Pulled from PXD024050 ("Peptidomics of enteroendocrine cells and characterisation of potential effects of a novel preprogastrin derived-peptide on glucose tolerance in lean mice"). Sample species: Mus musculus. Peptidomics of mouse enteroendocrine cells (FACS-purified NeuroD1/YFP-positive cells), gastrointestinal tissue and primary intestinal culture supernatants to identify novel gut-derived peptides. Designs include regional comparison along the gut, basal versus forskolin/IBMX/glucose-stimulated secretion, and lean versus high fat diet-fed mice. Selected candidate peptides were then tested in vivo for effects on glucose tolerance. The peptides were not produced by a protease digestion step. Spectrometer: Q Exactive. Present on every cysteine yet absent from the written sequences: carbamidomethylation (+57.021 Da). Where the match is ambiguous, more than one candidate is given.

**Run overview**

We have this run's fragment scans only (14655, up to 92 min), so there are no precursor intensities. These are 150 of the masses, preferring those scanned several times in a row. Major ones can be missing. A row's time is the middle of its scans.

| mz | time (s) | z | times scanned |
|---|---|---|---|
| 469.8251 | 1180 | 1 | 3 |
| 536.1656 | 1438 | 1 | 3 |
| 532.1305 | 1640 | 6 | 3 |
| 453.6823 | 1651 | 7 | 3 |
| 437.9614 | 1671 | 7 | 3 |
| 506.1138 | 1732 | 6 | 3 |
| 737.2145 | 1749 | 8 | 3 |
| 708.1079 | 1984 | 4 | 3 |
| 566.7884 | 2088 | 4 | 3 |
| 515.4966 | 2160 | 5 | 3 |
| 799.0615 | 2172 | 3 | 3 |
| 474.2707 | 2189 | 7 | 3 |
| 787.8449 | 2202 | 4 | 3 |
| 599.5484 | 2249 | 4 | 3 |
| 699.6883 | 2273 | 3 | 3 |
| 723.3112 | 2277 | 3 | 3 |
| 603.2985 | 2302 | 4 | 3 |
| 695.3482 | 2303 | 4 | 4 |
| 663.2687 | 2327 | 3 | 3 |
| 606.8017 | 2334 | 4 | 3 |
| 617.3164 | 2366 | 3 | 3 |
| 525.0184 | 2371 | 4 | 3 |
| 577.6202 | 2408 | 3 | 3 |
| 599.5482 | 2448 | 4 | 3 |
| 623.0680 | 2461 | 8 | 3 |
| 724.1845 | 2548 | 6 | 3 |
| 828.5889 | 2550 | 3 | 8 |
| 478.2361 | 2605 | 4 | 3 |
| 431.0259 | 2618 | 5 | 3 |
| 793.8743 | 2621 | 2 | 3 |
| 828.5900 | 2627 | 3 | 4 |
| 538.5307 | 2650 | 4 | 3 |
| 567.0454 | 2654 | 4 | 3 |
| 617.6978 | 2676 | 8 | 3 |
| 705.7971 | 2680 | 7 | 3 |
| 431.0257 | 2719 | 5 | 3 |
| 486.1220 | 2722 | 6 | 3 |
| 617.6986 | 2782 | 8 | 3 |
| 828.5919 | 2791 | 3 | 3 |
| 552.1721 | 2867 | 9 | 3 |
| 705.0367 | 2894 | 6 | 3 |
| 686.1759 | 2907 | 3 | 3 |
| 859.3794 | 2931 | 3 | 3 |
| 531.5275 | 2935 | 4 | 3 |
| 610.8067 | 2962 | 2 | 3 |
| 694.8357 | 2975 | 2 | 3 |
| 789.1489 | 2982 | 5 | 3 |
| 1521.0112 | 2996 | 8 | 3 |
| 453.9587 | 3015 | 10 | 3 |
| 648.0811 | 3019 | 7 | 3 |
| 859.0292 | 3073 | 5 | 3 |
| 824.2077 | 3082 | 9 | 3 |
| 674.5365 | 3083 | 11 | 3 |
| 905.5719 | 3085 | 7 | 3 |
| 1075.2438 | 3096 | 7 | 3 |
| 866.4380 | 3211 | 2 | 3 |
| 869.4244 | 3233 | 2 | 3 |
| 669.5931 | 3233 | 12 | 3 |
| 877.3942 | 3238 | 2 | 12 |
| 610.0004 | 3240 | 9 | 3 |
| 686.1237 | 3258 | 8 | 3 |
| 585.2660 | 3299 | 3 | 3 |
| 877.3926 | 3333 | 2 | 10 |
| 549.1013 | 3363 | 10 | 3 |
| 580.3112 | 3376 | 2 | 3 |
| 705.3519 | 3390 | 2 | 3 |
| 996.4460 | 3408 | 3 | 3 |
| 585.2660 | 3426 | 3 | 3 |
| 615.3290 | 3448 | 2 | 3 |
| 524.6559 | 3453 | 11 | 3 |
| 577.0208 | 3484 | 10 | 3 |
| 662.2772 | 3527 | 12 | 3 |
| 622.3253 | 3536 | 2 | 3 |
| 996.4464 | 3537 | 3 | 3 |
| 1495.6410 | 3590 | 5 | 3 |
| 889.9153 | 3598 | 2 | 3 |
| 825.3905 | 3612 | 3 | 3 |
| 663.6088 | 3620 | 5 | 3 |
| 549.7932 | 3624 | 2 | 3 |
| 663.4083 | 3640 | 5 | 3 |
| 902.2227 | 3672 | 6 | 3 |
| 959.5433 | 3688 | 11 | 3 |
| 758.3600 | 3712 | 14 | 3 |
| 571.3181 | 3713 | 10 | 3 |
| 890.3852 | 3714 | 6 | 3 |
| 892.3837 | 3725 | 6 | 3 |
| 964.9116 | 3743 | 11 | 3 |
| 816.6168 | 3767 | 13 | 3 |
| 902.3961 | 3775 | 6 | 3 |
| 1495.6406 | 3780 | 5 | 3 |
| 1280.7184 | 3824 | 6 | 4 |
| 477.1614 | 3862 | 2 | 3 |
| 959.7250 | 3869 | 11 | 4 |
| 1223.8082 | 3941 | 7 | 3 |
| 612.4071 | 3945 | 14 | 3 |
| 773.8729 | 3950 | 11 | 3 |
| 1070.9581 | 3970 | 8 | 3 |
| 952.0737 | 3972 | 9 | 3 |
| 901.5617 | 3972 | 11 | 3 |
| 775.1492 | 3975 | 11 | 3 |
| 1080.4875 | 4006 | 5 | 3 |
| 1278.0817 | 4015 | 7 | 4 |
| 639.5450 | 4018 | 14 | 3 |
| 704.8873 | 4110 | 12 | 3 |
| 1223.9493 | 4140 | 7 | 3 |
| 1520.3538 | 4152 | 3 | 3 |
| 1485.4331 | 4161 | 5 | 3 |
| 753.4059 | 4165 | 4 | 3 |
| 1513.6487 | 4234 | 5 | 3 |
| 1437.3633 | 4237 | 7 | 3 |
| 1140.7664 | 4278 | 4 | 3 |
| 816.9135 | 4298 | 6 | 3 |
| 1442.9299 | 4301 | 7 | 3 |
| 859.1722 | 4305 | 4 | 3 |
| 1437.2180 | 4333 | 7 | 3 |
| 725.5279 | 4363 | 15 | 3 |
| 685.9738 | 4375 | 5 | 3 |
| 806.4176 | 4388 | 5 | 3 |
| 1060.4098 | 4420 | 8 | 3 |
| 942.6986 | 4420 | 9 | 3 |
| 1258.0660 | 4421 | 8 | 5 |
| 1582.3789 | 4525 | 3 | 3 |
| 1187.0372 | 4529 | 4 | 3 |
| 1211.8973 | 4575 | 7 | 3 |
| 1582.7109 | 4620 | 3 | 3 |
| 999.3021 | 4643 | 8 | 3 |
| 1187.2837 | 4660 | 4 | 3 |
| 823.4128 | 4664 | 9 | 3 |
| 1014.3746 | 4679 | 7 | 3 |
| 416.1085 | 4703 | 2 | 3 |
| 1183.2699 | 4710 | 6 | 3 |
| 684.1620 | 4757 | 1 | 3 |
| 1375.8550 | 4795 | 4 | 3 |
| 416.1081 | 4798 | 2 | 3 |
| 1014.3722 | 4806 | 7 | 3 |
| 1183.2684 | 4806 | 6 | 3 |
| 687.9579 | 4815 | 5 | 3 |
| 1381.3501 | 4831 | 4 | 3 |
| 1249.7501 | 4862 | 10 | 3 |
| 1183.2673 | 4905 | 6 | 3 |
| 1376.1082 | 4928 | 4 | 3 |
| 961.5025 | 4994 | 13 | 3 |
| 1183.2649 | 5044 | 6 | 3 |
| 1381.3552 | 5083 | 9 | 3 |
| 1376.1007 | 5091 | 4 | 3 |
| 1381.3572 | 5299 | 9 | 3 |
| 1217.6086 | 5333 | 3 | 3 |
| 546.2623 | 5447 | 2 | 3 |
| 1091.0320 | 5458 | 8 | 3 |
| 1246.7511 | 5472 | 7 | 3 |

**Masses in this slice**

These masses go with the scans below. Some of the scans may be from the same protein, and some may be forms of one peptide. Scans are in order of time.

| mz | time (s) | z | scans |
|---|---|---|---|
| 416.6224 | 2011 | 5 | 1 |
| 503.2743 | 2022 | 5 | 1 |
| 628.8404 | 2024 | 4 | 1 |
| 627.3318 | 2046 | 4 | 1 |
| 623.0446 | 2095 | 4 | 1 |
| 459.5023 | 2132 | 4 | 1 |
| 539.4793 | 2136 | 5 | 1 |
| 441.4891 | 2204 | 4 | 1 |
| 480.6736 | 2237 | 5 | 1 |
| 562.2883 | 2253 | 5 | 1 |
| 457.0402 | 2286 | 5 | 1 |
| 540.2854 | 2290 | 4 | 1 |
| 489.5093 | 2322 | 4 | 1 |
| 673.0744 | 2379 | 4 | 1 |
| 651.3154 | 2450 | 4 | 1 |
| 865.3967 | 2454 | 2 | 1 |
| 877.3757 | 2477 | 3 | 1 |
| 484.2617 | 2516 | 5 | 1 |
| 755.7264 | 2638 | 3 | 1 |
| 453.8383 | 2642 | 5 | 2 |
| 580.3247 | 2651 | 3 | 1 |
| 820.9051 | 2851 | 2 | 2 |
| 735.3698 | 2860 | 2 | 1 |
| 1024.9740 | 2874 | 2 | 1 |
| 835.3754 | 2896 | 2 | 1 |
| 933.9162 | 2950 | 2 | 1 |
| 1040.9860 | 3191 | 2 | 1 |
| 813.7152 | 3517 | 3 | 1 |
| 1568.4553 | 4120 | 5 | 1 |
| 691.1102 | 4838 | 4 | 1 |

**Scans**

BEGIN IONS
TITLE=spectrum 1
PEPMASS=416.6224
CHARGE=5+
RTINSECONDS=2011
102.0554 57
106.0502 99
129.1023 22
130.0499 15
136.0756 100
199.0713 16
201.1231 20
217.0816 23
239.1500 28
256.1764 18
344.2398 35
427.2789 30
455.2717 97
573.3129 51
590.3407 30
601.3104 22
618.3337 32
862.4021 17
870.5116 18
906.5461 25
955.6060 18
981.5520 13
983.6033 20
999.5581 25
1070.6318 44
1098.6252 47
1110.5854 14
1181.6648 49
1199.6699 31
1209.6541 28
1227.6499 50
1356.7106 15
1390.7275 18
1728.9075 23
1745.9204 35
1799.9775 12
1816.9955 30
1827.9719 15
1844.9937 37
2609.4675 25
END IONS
Fragment assignments:
y1 +S 106.0502
b2 +VR 256.1764
b4 +AQ 455.2717
b5 +Y 618.3337
b7 +ED 862.4021
b15 1745.9204
b16 +V 1844.9937
y2-H2O 217.0816
y11-H2O 1199.6699
b2-NH3 239.1500
b5-NH3 601.3104
b15-NH3 1728.9075
b16-NH3 1827.9719
a4 427.2789
a5 590.3407
a16 1816.9955
imm E 102.0554
imm Y 136.0756
Best match: VRAQYEDIARKSKAEVES (0.90)
From: Keratin, type II cytoskeletal 4 (Krt4, P07744) (or a close relative)

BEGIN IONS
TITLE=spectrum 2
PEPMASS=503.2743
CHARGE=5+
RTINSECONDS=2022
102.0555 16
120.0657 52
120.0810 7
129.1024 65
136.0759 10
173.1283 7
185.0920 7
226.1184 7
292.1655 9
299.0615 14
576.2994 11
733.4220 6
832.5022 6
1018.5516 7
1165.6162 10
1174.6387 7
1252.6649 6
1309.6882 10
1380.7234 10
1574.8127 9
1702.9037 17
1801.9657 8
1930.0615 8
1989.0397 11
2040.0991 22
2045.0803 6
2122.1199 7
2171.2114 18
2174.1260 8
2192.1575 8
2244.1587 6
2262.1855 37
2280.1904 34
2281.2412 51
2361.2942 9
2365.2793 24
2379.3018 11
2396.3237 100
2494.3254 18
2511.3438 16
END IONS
Fragment assignments:
y1 +T 120.0657
b2 +YK 292.1655
b7 832.5022
b11 1252.6649
b12 +G 1309.6882
b13 +A 1380.7234
b19 2122.1199
b21 +AS 2280.1904
y1-H2O 102.0555
b21-H2O 2262.1855
imm F 120.0810
imm Y 136.0759
Best match: YKKGQKVGEFSGANKEKLEASIT (0.98)
From: Thioredoxin (Txn, P10639)

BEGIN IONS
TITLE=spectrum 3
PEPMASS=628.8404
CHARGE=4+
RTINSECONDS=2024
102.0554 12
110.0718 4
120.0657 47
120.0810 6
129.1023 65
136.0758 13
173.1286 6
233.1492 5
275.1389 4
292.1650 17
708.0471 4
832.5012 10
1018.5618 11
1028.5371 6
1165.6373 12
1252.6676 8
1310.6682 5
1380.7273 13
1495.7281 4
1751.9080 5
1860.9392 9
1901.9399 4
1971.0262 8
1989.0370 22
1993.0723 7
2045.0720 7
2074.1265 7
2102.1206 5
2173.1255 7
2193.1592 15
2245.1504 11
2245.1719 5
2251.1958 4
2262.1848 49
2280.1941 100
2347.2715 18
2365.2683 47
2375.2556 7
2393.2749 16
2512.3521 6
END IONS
Same neutral mass as scan 2, in a different charge state and at about the same time. Recurring here: scan 2's b2, b7, b11, b13, b21 and y1.
Fragment assignments:
y1 +T 120.0657
y2 +I 233.1492
b2 +YK 292.1650
b7 832.5012
b9 +GE 1018.5618
b10 +F 1165.6373
b11 +S 1252.6676
b13 +GA 1380.7273
b16 +NKE 1751.9080
b18 +KL 1993.0723
b19+++ +E 708.0471
b20 +A 2193.1592
b21 +S 2280.1941
b22 +I 2393.2749
y1-H2O 102.0554
b2-NH3 275.1389
b21-H2O 2262.1848
b22-H2O 2375.2556
p 2512.3521
imm F 120.0810
imm Y 136.0758
Best match: YKKGQKVGEFSGANKEKLEASIT (0.99)
From: Thioredoxin (Txn, P10639)

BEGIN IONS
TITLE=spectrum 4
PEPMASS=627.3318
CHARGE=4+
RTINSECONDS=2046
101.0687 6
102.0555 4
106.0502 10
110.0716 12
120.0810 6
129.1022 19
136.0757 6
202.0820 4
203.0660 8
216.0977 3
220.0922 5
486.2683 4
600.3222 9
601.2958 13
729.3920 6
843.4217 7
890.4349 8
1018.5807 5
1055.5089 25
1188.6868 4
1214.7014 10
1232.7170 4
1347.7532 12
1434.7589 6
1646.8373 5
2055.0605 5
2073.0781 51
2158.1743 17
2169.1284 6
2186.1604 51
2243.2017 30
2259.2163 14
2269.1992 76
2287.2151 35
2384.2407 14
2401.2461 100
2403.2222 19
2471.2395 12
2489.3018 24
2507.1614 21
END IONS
Fragment assignments:
y1 +S 106.0502
y2 +N 220.0922
b4 486.2683
b5 +D 601.2958
b6 +K 729.3920
b7 +N 843.4217
b9 +PD 1055.5089
b17 2073.0781
b18 +L 2186.1604
b19 +T 2287.2151
b20 +N 2401.2461
y2-H2O 202.0820
y2-NH3 203.0660
y12-NH3 1434.7589
y14-NH3 1646.8373
b17-H2O 2055.0605
b18-NH3 2169.1284
b19-H2O 2269.1992
b20-NH3 2384.2407
a18 2158.1743
a19 2259.2163
internal TN 216.0977
imm E 102.0555
imm Y 136.0757
Best match: RISEDKNPDYRKRVSVELTNS (0.90)
From: Junction plakoglobin (Jup, Q02257)

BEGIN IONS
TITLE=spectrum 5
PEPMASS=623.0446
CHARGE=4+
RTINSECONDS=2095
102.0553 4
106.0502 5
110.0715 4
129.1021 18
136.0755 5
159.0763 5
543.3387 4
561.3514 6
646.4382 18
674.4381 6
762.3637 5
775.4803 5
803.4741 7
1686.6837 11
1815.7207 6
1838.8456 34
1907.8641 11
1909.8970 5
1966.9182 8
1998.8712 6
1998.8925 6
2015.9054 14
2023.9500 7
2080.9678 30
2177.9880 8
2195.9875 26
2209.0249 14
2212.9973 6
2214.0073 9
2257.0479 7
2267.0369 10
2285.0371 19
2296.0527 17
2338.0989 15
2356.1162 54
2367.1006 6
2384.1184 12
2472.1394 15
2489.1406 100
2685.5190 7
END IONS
Fragment assignments:
y1 +S 106.0502
y15 1686.6837
y16 +E 1815.7207
b4 561.3514
b5 +L 674.4381
b6 +E 803.4741
b15 1838.8456
b16 +C 1998.8925
b18 +KS 2214.0073
b19 +A 2285.0371
b19+++ 762.3637
b20 +V 2384.1184
b4-H2O 543.3387
b18-H2O 2195.9875
b19-H2O 2267.0369
b20-NH3 2367.1006
a5 646.4382
a6 775.4803
a19 2257.0479
a20 2356.1162
imm E 102.0553
imm Y 136.0755
Best match: YRKLLEGEECRMSGECKSAVS (0.90)
From: Keratin, type II cytoskeletal 4 (Krt4, P07744) (or a close relative)

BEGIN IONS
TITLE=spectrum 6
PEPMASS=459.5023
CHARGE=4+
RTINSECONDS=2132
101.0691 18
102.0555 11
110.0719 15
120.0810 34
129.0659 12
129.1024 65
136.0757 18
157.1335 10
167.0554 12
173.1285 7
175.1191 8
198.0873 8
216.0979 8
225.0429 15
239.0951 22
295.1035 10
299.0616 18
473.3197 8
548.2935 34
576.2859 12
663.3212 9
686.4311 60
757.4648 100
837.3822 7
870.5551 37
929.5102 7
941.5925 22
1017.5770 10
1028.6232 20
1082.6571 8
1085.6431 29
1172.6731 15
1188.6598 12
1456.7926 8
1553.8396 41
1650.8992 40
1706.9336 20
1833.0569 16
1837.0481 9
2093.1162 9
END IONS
Fragment assignments:
y4 473.3197
y7 +GGV 686.4311
y8 +A 757.4648
y9 +I 870.5551
y10 +A 941.5925
y11 +S 1028.6232
y12 +G 1085.6431
y13 +S 1172.6731
y18 1706.9336
b2 +GA 129.0659
b3 +S 216.0979
b6 +RGF 576.2859
b7 +S 663.3212
b3-H2O 198.0873
a2 101.0691
a6 548.2935
imm F 120.0810
Best match: GASRGFSSGSAIAGGVKRVA (0.99)
From: Keratin, type II cytoskeletal 4 (Krt4, P07744) (or a close relative)

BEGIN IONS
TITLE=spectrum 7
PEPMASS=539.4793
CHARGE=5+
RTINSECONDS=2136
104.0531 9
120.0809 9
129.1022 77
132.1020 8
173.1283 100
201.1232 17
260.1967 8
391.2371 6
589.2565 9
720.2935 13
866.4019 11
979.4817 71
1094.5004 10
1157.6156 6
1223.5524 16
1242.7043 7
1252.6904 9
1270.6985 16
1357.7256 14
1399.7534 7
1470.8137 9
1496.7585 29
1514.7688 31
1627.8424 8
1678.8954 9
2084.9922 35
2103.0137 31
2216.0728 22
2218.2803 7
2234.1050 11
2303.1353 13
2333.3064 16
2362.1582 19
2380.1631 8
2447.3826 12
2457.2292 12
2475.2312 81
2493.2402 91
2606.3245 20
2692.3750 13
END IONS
Fragment assignments:
y1 +L 132.1020
y2 +K 260.1967
y3 +M 391.2371
y8 979.4817
y9 +D 1094.5004
y10 +E 1223.5524
y21 2493.2402
y22 +L 2606.3245
b2 +SL 201.1232
b12 1357.7256
b13 +L 1470.8137
b20 2303.1353
y21-H2O 2475.2312
a2 173.1283
imm M 104.0531
Best match: SLEEAKKKKEDALEDTRDSEMKL (0.90)
From: Clusterin (Clu, Q06890)

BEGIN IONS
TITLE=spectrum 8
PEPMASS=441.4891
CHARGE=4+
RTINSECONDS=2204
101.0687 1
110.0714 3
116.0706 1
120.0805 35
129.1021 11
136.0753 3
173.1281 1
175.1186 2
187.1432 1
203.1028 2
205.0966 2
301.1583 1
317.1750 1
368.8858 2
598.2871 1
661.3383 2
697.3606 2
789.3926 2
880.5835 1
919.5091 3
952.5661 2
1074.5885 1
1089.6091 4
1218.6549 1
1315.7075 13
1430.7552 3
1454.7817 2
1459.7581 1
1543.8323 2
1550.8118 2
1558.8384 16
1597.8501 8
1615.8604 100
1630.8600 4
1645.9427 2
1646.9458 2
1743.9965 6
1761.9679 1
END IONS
Fragment assignments:
y1 +R 175.1186
y7 919.5091
y9 +AV 1089.6091
y10 +E 1218.6549
y11 +P 1315.7075
y13 +SR 1558.8384
y14 +G 1615.8604
b2 +FG 205.0966
y5-NH3 661.3383
y6-NH3 789.3926
y12-NH3 1454.7817
y14-H2O 1597.8501
internal GSR 301.1583
imm F 120.0805
imm Y 136.0753
Best match: FGSRPEAVIQSRYPR (0.99)
From: LIM domain and actin-binding protein 1 (Lima1, Q9ERG0)

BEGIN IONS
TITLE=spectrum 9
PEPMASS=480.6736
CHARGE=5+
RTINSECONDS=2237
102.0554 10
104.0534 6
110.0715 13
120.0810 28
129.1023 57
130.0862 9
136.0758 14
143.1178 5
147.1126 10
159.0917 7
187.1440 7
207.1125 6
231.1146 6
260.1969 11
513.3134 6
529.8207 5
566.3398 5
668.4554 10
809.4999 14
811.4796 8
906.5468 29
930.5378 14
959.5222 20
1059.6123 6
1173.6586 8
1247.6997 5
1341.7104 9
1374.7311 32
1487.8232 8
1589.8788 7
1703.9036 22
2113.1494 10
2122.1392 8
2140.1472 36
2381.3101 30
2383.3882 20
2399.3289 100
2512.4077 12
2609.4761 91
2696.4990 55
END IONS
Fragment assignments:
y1 +K 147.1126
y2 +L 260.1969
y8 930.5378
y9++ +K 529.8207
y10 +D 1173.6586
y12 +SN 1374.7311
y13 +L 1487.8232
y15 +DT 1703.9036
b7 811.4796
b9++ +TL 513.3134
b12 +SND 1341.7104
b19 2140.1472
y1-H2O 129.1023
y1-NH3 130.0862
b5-NH3 566.3398
b19-H2O 2122.1392
p 2399.3289
imm E 102.0554
Best match: ALRKNLDTLSNDKGRLQSELK (0.90)
From: Keratin, type II cytoskeletal 4 (Krt4, P07744) (or a close relative)

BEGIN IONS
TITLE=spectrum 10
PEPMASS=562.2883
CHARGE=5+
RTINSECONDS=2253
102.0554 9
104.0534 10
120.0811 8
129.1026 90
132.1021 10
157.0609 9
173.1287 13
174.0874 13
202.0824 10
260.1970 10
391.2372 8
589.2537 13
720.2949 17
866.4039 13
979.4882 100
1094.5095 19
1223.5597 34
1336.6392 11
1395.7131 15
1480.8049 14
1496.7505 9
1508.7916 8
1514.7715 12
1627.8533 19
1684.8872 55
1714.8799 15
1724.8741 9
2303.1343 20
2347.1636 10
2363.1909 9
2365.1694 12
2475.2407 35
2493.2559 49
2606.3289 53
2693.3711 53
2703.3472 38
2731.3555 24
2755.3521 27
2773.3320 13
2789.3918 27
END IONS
Relative to scan 7, this peptide measures about 114.05 Da heavier. The peaks in common include scan 7's y1, y2, y3, y8, y9, y10, y21 and y22.
Fragment assignments:
y1 +L 132.1021
y2 +K 260.1970
y3 +M 391.2372
y8 979.4882
y9 +D 1094.5095
y10 +E 1223.5597
y11 +L 1336.6392
y21 2493.2559
y22 +L 2606.3289
y23 +S 2693.3711
b2 +NS 202.0824
y20-NH3 2347.1636
y21-H2O 2475.2407
a2 174.0874
imm E 102.0554
imm M 104.0534
Best match: NSLEEAKKKKEDALEDTRDSEMKL (0.90)
From: Clusterin (Clu, Q06890)

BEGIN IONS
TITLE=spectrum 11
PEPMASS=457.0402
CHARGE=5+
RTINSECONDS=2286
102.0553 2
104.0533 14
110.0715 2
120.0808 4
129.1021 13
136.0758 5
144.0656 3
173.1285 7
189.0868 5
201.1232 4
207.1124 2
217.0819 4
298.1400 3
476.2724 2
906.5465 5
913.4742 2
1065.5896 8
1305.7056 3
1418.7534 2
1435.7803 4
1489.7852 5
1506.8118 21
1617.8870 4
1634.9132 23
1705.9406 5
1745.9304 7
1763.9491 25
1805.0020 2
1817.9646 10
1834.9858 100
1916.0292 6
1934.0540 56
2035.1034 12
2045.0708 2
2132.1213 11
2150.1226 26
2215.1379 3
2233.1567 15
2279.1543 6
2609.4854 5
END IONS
Fragment assignments:
y8 1065.5896
y11 +LQE 1435.7803
y12 +A 1506.8118
y13 +K 1634.9132
y14 +E 1763.9491
y15 +A 1834.9858
y16 +V 1934.0540
y17 +T 2035.1034
y18 +D 2150.1226
y11-NH3 1418.7534
y12-NH3 1489.7852
y13-NH3 1617.8870
y14-H2O 1745.9304
y15-NH3 1817.9646
y16-H2O 1916.0292
y18-H2O 2132.1213
b17-H2O 2045.0708
internal TV-CO 173.1285
internal DT-CO 189.0868
internal TV 201.1232
internal DT 217.0819
internal YRR 476.2724
imm E 102.0553
imm M 104.0533
imm Y 136.0758
Best match: MDTVAEKALQEYRRKSRAE (0.99)
From: Clusterin (Clu, Q06890)

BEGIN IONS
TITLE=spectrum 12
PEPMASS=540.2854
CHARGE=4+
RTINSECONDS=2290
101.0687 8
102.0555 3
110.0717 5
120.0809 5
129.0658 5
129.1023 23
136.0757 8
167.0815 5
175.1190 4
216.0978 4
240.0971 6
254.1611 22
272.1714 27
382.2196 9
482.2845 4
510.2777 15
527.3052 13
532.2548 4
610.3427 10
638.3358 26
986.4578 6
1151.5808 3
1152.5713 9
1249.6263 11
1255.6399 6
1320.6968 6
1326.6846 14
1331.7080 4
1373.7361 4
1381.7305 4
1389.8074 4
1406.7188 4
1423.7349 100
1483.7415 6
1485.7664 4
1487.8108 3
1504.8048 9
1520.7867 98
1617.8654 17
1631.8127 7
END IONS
Fragment assignments:
y1 +R 175.1190
y2 +P 272.1714
y4 +ME 532.2548
y8 986.4578
y10 +LR 1255.6399
y11 +A 1326.6846
y12 +P 1423.7349
y13 +P 1520.7867
b2 +RP 254.1611
b3 +Q 382.2196
b4 +Q 510.2777
b5 +Q 638.3358
y12-NH3 1406.7188
y14-NH3 1631.8127
b12-NH3 1381.7305
a4 482.2845
a5 610.3427
imm E 102.0555
Best match: RPQQQPPALRPEVEMEPR (0.99)
From: Furin (Furin, P23188)

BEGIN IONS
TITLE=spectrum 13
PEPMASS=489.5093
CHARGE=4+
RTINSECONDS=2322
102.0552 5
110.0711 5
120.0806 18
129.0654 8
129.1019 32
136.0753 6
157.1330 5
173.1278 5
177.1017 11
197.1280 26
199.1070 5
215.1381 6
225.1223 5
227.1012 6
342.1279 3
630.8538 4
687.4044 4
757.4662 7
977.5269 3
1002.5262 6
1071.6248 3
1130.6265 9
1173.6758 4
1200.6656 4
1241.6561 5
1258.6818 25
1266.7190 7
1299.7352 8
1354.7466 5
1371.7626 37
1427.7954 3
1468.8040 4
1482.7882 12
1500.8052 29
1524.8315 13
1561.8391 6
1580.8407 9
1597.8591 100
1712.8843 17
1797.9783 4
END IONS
Fragment assignments:
y8 1002.5262
y9 +K 1130.6265
y10 +Q 1258.6818
y11 +I 1371.7626
y12 +E 1500.8052
y13 +P 1597.8591
y14 +D 1712.8843
y1-H2O 129.0654
y10-NH3 1241.6561
y11-NH3 1354.7466
y12-H2O 1482.7882
y13-NH3 1580.8407
b2-H2O 225.1223
a1 102.0552
a2 215.1381
internal PE-CO 199.1070
internal PE 227.1012
internal DPE 342.1279
Best match: EIDPEIQKIRTAEREQ (0.90)
From: Keratin, type II cytoskeletal 4 (Krt4, P07744) (or a close relative)

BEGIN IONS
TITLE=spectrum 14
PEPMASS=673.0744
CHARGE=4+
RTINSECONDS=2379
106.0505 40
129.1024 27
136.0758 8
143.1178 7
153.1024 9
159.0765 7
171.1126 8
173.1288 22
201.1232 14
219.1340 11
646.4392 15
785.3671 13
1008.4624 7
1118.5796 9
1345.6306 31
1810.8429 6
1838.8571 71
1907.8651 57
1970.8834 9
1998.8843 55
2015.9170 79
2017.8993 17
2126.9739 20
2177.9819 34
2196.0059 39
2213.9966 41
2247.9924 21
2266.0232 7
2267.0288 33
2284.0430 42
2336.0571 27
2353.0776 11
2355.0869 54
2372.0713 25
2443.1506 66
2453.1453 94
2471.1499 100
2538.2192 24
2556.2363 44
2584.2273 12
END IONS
Against scan 5, the neutral mass is about 200.12 Da heavier. Recurring here: scan 5's b15, b16, b18 and y1. Shifted by that mass: scan 5's b20 to 2584.2273 (b22 here).
Fragment assignments:
y1 +S 106.0505
y2 +I 219.1340
b9 1118.5796
b15 1838.8571
b16 +C 1998.8843
b17 +K 2126.9739
b18 +S 2213.9966
b21 +AVS 2471.1499
b22 +I 2584.2273
y2-H2O 201.1232
y21-NH3 2353.0776
b18-H2O 2196.0059
b19-H2O 2267.0288
b21-H2O 2453.1453
a16 1970.8834
a21 2443.1506
a22 2556.2363
internal AV-CO 143.1178
internal SA 159.0765
internal AV 171.1126
imm Y 136.0758
Best match: YRKLLEGEECRMSGECKSAVSIS (0.90)
From: Keratin, type II cytoskeletal 4 (Krt4, P07744) (or a close relative)

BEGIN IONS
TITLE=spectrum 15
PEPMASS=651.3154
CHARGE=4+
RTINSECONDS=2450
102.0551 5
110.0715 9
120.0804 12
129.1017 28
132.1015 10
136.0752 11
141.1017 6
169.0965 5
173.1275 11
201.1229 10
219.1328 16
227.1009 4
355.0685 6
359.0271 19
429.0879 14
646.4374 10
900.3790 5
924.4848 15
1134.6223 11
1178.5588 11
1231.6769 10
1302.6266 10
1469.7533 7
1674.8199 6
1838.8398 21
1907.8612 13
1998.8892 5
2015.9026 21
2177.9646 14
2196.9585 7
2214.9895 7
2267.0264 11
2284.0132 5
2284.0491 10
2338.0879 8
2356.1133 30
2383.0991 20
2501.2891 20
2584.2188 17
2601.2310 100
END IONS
Compared with scan 14, the neutral mass is about 87.04 Da lighter. Recurring here: scan 14's b15 and b16. Shifted by that mass: that scan's y2 to 132.1015 (y1 here).
Fragment assignments:
y1 +I 132.1015
y2 +S 219.1328
y16++ 900.3790
b15 1838.8398
b16 +C 1998.8892
y2-H2O 201.1229
b18-NH3 2196.9585
b19-H2O 2267.0264
imm E 102.0551
imm Y 136.0752
Best match: YRKLLEGEECRMSGECKSAVSI (0.60) / something unlisted (0.40)
From: Keratin, type II cytoskeletal 4 (Krt4, P07744) (or a close relative), if the peptide is right

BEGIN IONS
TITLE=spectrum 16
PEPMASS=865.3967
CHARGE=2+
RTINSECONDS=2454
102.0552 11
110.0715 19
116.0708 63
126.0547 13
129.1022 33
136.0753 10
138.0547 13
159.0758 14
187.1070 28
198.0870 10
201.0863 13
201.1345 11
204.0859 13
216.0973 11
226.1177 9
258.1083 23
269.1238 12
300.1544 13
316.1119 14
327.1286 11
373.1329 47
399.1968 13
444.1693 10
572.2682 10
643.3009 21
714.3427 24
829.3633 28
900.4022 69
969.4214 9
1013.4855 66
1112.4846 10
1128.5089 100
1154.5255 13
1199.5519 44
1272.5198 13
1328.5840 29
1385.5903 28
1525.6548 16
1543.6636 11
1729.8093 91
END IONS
Fragment assignments:
y1 +P 116.0708
y2 +A 187.1070
b5 572.2682
b6 +A 643.3009
b7 +A 714.3427
b8 +D 829.3633
b9 +A 900.4022
b10 +I 1013.4855
b11 +D 1128.5089
b12 +A 1199.5519
b13 +E 1328.5840
b14 +G 1385.5903
b16 +AS 1543.6636
b16-H2O 1525.6548
internal AS 159.0758
internal GAS-H2O 198.0870
internal EA 201.0863
internal GAS 216.0973
internal AAD 258.1083
internal DAI 300.1544
internal DAE 316.1119
internal DAEG 373.1329
imm E 102.0552
Best match: AQDKEAADAIDAEGASAP (0.99)
From: Junction plakoglobin (Jup, Q02257)

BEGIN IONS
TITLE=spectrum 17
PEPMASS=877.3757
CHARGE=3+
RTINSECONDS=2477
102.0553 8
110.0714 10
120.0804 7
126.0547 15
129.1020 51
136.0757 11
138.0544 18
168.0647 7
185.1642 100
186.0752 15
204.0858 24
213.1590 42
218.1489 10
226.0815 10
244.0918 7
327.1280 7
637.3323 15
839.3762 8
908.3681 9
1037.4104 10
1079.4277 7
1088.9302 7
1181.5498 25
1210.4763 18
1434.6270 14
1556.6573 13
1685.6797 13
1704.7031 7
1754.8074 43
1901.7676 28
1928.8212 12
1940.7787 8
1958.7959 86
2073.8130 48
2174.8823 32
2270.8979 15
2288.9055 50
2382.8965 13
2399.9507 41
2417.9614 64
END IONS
Fragment assignments:
y2 +KA 218.1489
y6 637.3323
y8 +SD 839.3762
y11 +ARD 1181.5498
y14 +EMD 1556.6573
y15 +E 1685.6797
y17 +SE 1901.7676
y18 +G 1958.7959
y19 +D 2073.8130
y19++ 1037.4104
y20 +T 2174.8823
y21 +N 2288.9055
y22 +E 2417.9614
b2 +VI 213.1590
y18-H2O 1940.7787
y20-NH3++ 1079.4277
y21-H2O 2270.8979
y22-H2O 2399.9507
a2 185.1642
internal EN-H2O 226.0815
internal EN 244.0918
imm E 102.0553
imm F 120.0804
Best match: VIENTDGSEEEMDARDSDFNGTKA (0.99)
From: Myosin-11 (Myh11, O08638)

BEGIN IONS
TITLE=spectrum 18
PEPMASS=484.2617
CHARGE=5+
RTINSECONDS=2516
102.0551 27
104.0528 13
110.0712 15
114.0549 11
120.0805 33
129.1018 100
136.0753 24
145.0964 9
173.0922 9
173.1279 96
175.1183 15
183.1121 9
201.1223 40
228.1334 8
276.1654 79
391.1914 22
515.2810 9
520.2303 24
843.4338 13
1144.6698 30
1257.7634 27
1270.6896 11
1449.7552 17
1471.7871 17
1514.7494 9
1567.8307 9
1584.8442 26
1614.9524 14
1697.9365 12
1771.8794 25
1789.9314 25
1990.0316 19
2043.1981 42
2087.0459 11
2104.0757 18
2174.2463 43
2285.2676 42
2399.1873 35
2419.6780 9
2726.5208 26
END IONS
Fragment assignments:
y1 +R 175.1183
y2 +T 276.1654
y3 +D 391.1914
y4 +E 520.2303
y15 1789.9314
y17 +SL 1990.0316
y18 +N 2104.0757
b2 +SL 201.1223
b5 +LNS 515.2810
y18-NH3 2087.0459
b2-H2O 183.1121
a2 173.1279
imm E 102.0551
Best match: SLLNSLEEAKKKKEDALEDTR (0.90)
From: Clusterin (Clu, Q06890)

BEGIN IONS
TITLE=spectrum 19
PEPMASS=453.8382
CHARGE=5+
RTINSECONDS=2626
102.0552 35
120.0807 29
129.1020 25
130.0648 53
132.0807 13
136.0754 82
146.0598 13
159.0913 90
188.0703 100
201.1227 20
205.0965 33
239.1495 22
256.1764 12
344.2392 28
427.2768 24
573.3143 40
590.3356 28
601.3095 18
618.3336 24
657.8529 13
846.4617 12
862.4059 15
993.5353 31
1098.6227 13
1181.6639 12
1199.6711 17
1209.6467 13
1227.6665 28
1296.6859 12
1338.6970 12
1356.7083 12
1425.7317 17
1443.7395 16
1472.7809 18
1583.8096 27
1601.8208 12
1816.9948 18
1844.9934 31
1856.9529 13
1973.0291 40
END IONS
Compared with scan 1, this peptide measures about 186.08 Da heavier. Shared peaks include that scan's b2, b5, b7 and b16.
Fragment assignments:
y1 +W 205.0965
b2 +VR 256.1764
b5 +AQY 618.3336
b7 +ED 862.4059
b16 1844.9934
b2-NH3 239.1495
b2-NH3++ 120.0807
b5-NH3 601.3095
a5 590.3356
a16 1816.9948
imm E 102.0552
imm Y 136.0754
imm W 159.0913
Best match: VRAQYEDIARKSKAEVESW (0.90)
From: Keratin, type II cytoskeletal 4 (Krt4, P07744) (or a close relative)

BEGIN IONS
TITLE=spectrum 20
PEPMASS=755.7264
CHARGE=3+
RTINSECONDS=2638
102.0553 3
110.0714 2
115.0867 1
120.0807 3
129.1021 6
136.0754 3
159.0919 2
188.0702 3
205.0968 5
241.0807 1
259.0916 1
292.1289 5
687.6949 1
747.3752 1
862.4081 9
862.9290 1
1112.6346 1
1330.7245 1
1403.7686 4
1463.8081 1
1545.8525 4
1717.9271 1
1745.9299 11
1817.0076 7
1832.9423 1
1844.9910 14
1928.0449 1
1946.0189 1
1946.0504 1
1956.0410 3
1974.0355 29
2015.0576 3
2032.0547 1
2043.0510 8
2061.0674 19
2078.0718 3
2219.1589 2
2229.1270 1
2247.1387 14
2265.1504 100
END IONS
The same neutral mass as scan 19, in a different charge state and at about the same time. The peaks in common include scan 19's b7, b16 and y1.
Fragment assignments:
y1 +W 205.0968
y2 +S 292.1289
y12 1403.7686
b6 747.3752
b7 +D 862.4081
b11 1330.7245
b13 +SK 1545.8525
b15 +AE 1745.9299
b16 +V 1844.9910
b17 +E 1974.0355
b18 +S 2061.0674
b2-NH3++ 120.0807
b17-H2O 1956.0410
b18-H2O 2043.0510
a15 1717.9271
a16 1817.0076
a17 1946.0504
p 2265.1504
imm E 102.0553
imm Y 136.0754
imm W 159.0919
Best match: VRAQYEDIARKSKAEVESW (0.90)
From: Keratin, type II cytoskeletal 4 (Krt4, P07744) (or a close relative)

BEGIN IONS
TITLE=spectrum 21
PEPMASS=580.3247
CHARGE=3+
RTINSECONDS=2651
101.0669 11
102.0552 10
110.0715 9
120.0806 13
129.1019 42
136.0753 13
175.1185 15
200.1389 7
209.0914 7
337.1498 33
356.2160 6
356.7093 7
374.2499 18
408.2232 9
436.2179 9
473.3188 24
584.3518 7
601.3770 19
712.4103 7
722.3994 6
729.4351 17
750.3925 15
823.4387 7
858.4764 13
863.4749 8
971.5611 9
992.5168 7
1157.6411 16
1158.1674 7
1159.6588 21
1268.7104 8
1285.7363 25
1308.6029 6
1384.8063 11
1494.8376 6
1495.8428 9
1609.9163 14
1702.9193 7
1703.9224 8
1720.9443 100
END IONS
Fragment assignments:
y1 +R 175.1185
y3 +AK 374.2499
y4 +V 473.3188
y5 +Q 601.3770
y6 +Q 729.4351
y7 +E 858.4764
y8 +L 971.5611
y9 +W 1157.6411
y10 +K 1285.7363
y11 +V 1384.8063
y13 +PQ 1609.9163
y5-NH3 584.3518
y6-NH3 712.4103
y6-NH3++ 356.7093
y10-NH3 1268.7104
y12-NH3 1495.8428
b2-H2O 209.0914
b3-H2O 337.1498
b4-H2O 436.2179
b6-H2O 750.3925
b7-H2O 863.4749
b8-H2O 992.5168
a1 102.0552
internal AK 200.1389
Best match: EPQVKWLEQQVAKR (0.99)
From: Furin (Furin, P23188)

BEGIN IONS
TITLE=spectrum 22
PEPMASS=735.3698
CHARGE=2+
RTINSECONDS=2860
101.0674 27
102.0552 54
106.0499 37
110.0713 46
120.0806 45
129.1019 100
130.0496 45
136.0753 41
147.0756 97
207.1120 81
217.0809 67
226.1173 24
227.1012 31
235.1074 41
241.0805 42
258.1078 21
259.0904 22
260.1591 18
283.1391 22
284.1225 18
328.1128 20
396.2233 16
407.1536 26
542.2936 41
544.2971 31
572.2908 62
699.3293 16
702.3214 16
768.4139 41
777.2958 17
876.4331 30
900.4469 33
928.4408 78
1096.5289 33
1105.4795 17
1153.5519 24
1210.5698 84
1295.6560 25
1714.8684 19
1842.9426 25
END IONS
Fragment assignments:
y1 +Q 147.0756
y2 +I 260.1591
y6 542.2936
y7 +C 702.3214
b6 572.2908
b8 +PV 768.4139
b9 +C 928.4408
b11 +PA 1096.5289
b12 +G 1153.5519
b13 +G 1210.5698
y1-NH3 130.0496
a6 544.2971
a9 900.4469
internal PAG 226.1173
internal PAGG 283.1391
internal PAGGI 396.2233
imm F 120.0806
Best match: RGGPGFPVCPAGGIQ (0.99)
From: Keratin, type II cytoskeletal 4 (Krt4, P07744) (or a close relative)

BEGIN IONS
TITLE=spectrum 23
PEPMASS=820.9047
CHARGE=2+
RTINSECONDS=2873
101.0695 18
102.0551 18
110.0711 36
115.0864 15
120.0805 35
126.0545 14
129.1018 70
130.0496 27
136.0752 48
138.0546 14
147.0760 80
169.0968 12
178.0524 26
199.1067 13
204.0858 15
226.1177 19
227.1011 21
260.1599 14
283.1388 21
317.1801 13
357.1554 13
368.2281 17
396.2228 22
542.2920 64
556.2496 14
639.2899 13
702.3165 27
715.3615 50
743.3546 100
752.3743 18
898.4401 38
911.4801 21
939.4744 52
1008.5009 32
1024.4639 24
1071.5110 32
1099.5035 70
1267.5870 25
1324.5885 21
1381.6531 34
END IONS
Relative to scan 22, the neutral mass is about 171.07 Da heavier. The peaks in common include scan 22's y1, y2, y6 and y7. Shifted by that mass: scan 22's b6 to 743.3546 (b8 here), b8 to 939.4744 (b10 here), b9 to 1099.5035 (b11 here), b11 to 1267.5870 (b13 here), b13 to 1381.6531 (b15 here).
Fragment assignments:
y1 +Q 147.0760
y2 +I 260.1599
y3 +G 317.1801
y6 +PAG 542.2920
y7 +C 702.3165
y9 +PV 898.4401
b8 743.3546
b10 +PV 939.4744
b11 +C 1099.5035
b13 +PA 1267.5870
b15 +GG 1381.6531
y1-NH3 130.0496
a8 715.3615
a10 911.4801
a11 1071.5110
internal PA 169.0968
internal PAG 226.1177
internal PAGG 283.1388
internal PVC 357.1554
internal PAGGI 396.2228
imm Q 101.0695
imm F 120.0805
Best match: NGRGGPGFPVCPAGGIQ (0.90)
From: Keratin, type II cytoskeletal 4 (Krt4, P07744) (or a close relative)

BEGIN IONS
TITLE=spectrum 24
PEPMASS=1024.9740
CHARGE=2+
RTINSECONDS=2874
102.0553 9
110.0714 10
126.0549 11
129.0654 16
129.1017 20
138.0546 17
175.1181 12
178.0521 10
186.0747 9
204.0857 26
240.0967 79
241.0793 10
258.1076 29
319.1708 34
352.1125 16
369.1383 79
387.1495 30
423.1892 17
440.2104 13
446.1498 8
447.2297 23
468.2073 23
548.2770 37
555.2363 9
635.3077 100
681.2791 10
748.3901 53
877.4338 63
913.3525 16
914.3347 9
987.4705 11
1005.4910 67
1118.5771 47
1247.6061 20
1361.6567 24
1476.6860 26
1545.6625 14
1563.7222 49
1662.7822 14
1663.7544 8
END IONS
Fragment assignments:
y1 +R 175.1181
y3 +GS 319.1708
y4 +Q 447.2297
y5 +T 548.2770
y6 +S 635.3077
y7 +L 748.3901
y8 +E 877.4338
y9 +Q 1005.4910
y10 +L 1118.5771
y11 +E 1247.6061
y12 +N 1361.6567
y13 +D 1476.6860
y14 +S 1563.7222
y15 +V 1662.7822
b2 +EQ 258.1076
b3 +E 387.1495
b2-H2O 240.0967
b2-NH3 241.0793
b3-H2O 369.1383
b4-H2O 468.2073
b5-H2O 555.2363
b8-H2O 913.3525
b8-NH3 914.3347
a1 102.0553
internal SDNE 446.1498
Best match: EQEVSDNELQELSTQGSR (0.99)
From: Clusterin (Clu, Q06890)

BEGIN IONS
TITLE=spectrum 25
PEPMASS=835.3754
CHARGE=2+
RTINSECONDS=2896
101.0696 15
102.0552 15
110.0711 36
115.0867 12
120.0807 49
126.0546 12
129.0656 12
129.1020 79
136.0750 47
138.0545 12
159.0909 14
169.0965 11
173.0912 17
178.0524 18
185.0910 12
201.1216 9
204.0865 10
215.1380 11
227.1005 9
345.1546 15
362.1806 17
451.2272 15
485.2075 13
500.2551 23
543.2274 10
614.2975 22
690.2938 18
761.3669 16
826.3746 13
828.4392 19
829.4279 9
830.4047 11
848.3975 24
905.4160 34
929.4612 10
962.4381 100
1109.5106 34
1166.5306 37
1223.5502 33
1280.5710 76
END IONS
Fragment assignments:
y2 +PG 173.0912
y6 500.2551
y7 +N 614.2975
y8 +F 761.3669
y9 +S 848.3975
y10 +G 905.4160
y11 +G 962.4381
y12 +F 1109.5106
y13 +G 1166.5306
y14 +G 1223.5502
y15 +G 1280.5710
b2 +GA 129.0656
b8-H2O 543.2274
b9-H2O 690.2938
a2 101.0696
p-H2O++ 826.3746
imm F 120.0807
Best match: GAGGFGGGFGGSFNGRGGPG (0.99)
From: Keratin, type II cytoskeletal 4 (Krt4, P07744) (or a close relative)

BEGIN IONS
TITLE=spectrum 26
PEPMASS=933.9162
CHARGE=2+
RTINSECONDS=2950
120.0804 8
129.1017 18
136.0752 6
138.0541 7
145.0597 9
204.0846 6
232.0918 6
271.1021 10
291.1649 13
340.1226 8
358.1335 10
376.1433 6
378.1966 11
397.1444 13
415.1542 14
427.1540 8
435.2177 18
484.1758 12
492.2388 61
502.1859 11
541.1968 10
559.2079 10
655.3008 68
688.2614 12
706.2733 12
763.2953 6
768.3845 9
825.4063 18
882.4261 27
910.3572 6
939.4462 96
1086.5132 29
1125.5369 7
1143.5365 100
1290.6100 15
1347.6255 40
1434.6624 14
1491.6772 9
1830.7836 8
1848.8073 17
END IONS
Fragment assignments:
y3 +GSK 291.1649
y4 +S 378.1966
y5 +G 435.2177
y6 +G 492.2388
y7 +Y 655.3008
y8 +I 768.3845
y9 +G 825.4063
y10 +G 882.4261
y11 +G 939.4462
y12 +F 1086.5132
y13 +G 1143.5365
y14 +F 1290.6100
y15 +G 1347.6255
y16 +S 1434.6624
y17 +G 1491.6772
b2 +SG 145.0597
b3 +S 232.0918
b5 +GS 376.1433
y1-H2O 129.1017
b4-H2O 271.1021
b5-H2O 358.1335
b6-H2O 415.1542
b7-H2O 502.1859
b8-H2O 559.2079
b9-H2O 706.2733
b10-H2O 763.2953
b11-H2O 910.3572
imm F 120.0804
imm Y 136.0752
Best match: SGSGSGSGFGFGGGIYGGSGSK (0.99)
From: Keratin, type II cytoskeletal 4 (Krt4, P07744) (or a close relative)

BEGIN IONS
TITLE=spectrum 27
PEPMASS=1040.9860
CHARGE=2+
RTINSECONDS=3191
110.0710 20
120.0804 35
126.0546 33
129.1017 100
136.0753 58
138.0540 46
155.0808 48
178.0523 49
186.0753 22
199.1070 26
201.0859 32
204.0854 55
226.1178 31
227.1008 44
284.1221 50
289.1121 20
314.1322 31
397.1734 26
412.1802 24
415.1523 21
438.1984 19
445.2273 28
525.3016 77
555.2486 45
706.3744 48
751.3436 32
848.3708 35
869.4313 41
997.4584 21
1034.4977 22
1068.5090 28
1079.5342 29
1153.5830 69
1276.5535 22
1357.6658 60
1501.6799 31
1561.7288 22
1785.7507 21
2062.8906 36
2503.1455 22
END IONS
Relative to scan 26, this peptide measures about 214.14 Da heavier. Shifted by that mass: scan 26's y6 to 706.3744 (y8 here), y7 to 869.4313 (y9 here), y11 to 1153.5830 (y13 here), y13 to 1357.6658 (y15 here).
Fragment assignments:
y8 706.3744
y9 +Y 869.4313
y13 1153.5830
y15 +GF 1357.6658
y23++ 997.4584
b4 289.1121
y12-NH3 1079.5342
b6-H2O 415.1523
imm F 120.0804
imm Y 136.0753
Best match: SGSGSGSGFGFGGGIYGGSGSKIT (0.90)
From: Keratin, type II cytoskeletal 4 (Krt4, P07744) (or a close relative)

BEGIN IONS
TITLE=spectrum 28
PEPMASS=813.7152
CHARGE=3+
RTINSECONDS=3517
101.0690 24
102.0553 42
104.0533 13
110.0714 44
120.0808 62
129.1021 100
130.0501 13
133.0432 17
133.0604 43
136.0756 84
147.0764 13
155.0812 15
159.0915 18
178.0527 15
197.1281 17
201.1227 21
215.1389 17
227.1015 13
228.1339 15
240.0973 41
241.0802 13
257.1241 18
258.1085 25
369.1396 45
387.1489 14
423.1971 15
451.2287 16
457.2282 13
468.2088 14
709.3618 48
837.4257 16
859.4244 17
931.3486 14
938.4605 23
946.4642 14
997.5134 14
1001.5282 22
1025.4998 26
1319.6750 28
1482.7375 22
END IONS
Against scan 24, the neutral mass is about 390.19 Da heavier. Recurring here: that scan's b2 and b3. Moved by the same mass: that scan's y3 to 709.3618 (y6 here), y4 to 837.4257 (y7 here), y5 to 938.4605 (y8 here), y6 to 1025.4998 (y9 here).
Fragment assignments:
y1 +N 133.0604
y6 709.3618
y7 +Q 837.4257
y8 +T 938.4605
y9 +S 1025.4998
b2 +EQ 258.1085
b3 +E 387.1489
b8 931.3486
y2-H2O 228.1339
b2-H2O 240.0973
b2-NH3 241.0802
b3-H2O 369.1396
b4-H2O 468.2088
a1 102.0553
internal LS 201.1227
imm Y 136.0756
Best match: EQEVSDNELQELSTQGSRYIN (0.90)
From: Clusterin (Clu, Q06890)

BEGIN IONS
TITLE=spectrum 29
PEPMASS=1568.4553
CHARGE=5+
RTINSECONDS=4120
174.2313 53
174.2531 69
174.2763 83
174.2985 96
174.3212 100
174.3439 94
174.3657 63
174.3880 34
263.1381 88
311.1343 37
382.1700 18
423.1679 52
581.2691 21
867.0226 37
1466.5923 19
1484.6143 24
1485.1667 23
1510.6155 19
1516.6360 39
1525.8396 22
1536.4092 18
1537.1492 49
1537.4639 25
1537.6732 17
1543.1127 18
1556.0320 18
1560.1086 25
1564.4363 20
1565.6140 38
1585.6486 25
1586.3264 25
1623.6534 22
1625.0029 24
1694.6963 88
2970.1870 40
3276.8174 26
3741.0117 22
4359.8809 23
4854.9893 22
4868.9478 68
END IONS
Fragment assignments: no assignments
Best match: no confident match

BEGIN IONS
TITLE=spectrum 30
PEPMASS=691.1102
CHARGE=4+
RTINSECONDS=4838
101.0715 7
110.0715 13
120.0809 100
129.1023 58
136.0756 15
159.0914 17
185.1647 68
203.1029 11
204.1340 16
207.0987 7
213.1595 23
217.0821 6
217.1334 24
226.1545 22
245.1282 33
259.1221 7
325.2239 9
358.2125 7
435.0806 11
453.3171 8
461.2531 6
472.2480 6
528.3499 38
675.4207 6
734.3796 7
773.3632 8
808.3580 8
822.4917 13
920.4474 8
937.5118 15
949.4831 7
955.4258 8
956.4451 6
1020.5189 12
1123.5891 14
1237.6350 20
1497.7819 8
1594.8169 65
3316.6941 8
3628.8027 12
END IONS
Fragment assignments:
y2 +KG 204.1340
y5 +PKV 528.3499
y6 +F 675.4207
y7 +F 822.4917
y8 +D 937.5118
y9 +W 1123.5891
y10 +N 1237.6350
y12 +FI 1497.7819
y13 +P 1594.8169
b2 +VI 213.1595
b8 949.4831
b9 +A 1020.5189
a2 185.1647
internal TD 217.0821
internal FP-CO 217.1334
internal PK 226.1545
internal FP 245.1282
internal PKV 325.2239
internal PFI 358.2125
internal PKVK 453.3171
internal FKNA 461.2531
internal PFINWD 773.3632
imm F 120.0809
imm W 159.0914
Best match: VITDMFKNAFPFINWDFFPKVKG (0.99)
From: Keratinocyte differentiation-associated protein (Krtdap, Q3V2T4) (or a close relative)

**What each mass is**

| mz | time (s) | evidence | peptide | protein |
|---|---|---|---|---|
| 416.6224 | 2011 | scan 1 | VRAQYEDIARKSKAEVES | Krt4 (or a close relative) |
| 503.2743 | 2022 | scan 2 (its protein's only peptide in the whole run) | YKKGQKVGEFSGANKEKLEASIT | Txn (rests on one peptide) |
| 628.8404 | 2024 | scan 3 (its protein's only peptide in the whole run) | YKKGQKVGEFSGANKEKLEASIT | Txn (rests on one peptide) |
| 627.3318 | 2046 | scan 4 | RISEDKNPDYRKRVSVELTNS | Jup |
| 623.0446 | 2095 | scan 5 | YRKLLEGEECRMSGECKSAVS | Krt4 (or a close relative) |
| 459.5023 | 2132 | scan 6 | GASRGFSSGSAIAGGVKRVA | Krt4 (or a close relative) |
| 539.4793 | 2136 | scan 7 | SLEEAKKKKEDALEDTRDSEMKL | Clu |
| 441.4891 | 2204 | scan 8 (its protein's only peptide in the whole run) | FGSRPEAVIQSRYPR | Lima1 (rests on one peptide) |
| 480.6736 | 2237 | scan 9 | ALRKNLDTLSNDKGRLQSELK | Krt4 (or a close relative) |
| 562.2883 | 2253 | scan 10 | NSLEEAKKKKEDALEDTRDSEMKL | Clu |
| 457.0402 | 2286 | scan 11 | MDTVAEKALQEYRRKSRAE | Clu |
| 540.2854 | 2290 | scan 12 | RPQQQPPALRPEVEMEPR | Furin |
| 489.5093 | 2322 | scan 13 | EIDPEIQKIRTAEREQ | Krt4 (or a close relative) |
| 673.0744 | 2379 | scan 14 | YRKLLEGEECRMSGECKSAVSIS | Krt4 (or a close relative) |
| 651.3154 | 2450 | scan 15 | YRKLLEGEECRMSGECKSAVSI (uncertain) | Krt4 (or a close relative), if the peptide is right |
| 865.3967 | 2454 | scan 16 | AQDKEAADAIDAEGASAP | Jup |
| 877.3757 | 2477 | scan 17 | VIENTDGSEEEMDARDSDFNGTKA | Myh11 |
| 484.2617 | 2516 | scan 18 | SLLNSLEEAKKKKEDALEDTR | Clu |
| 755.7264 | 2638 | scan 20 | VRAQYEDIARKSKAEVESW | Krt4 (or a close relative) |
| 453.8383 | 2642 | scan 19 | VRAQYEDIARKSKAEVESW | Krt4 (or a close relative) |
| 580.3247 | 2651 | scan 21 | EPQVKWLEQQVAKR | Furin |
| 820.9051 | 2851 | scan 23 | NGRGGPGFPVCPAGGIQ | Krt4 (or a close relative) |
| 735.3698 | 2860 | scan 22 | RGGPGFPVCPAGGIQ | Krt4 (or a close relative) |
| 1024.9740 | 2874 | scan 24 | EQEVSDNELQELSTQGSR | Clu |
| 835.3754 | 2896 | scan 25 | GAGGFGGGFGGSFNGRGGPG | Krt4 (or a close relative) |
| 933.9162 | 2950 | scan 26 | SGSGSGSGFGFGGGIYGGSGSK | Krt4 (or a close relative) |
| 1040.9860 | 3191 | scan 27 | SGSGSGSGFGFGGGIYGGSGSKIT | Krt4 (or a close relative) |
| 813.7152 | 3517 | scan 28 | EQEVSDNELQELSTQGSRYIN | Clu |
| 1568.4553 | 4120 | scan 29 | not assigned | - |
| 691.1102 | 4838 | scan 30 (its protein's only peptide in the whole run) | VITDMFKNAFPFINWDFFPKVKG | Krtdap (or a close relative) (rests on one peptide) |

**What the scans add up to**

- Scans 1, 5, 6, 9, 13, 14, 19, 20, 22, 23, 25, 26 and 27: 12 peptides of Keratin, type II cytoskeletal 4 (Krt4, P07744). These scans cover residues 10-29, 90-119, 134-149, 203-223, 320-338, 448-470 and 491-514 of its 525 residues. Scan 15 may belong here too.
- Scans 4 and 16: 2 peptides of Junction plakoglobin (Jup, Q02257). These scans cover residues 612-629 and 651-671 of its 745 residues.
- Scans 7, 10, 11, 18, 24 and 28: 6 peptides of Clusterin (Clu, Q06890). These scans cover residues 22-42, 68-94 and 430-448 of its 448 residues.
- Scans 12 and 21: 2 peptides of Furin (Furin, P23188). These scans cover residues 90-103 and 686-703 of its 793 residues.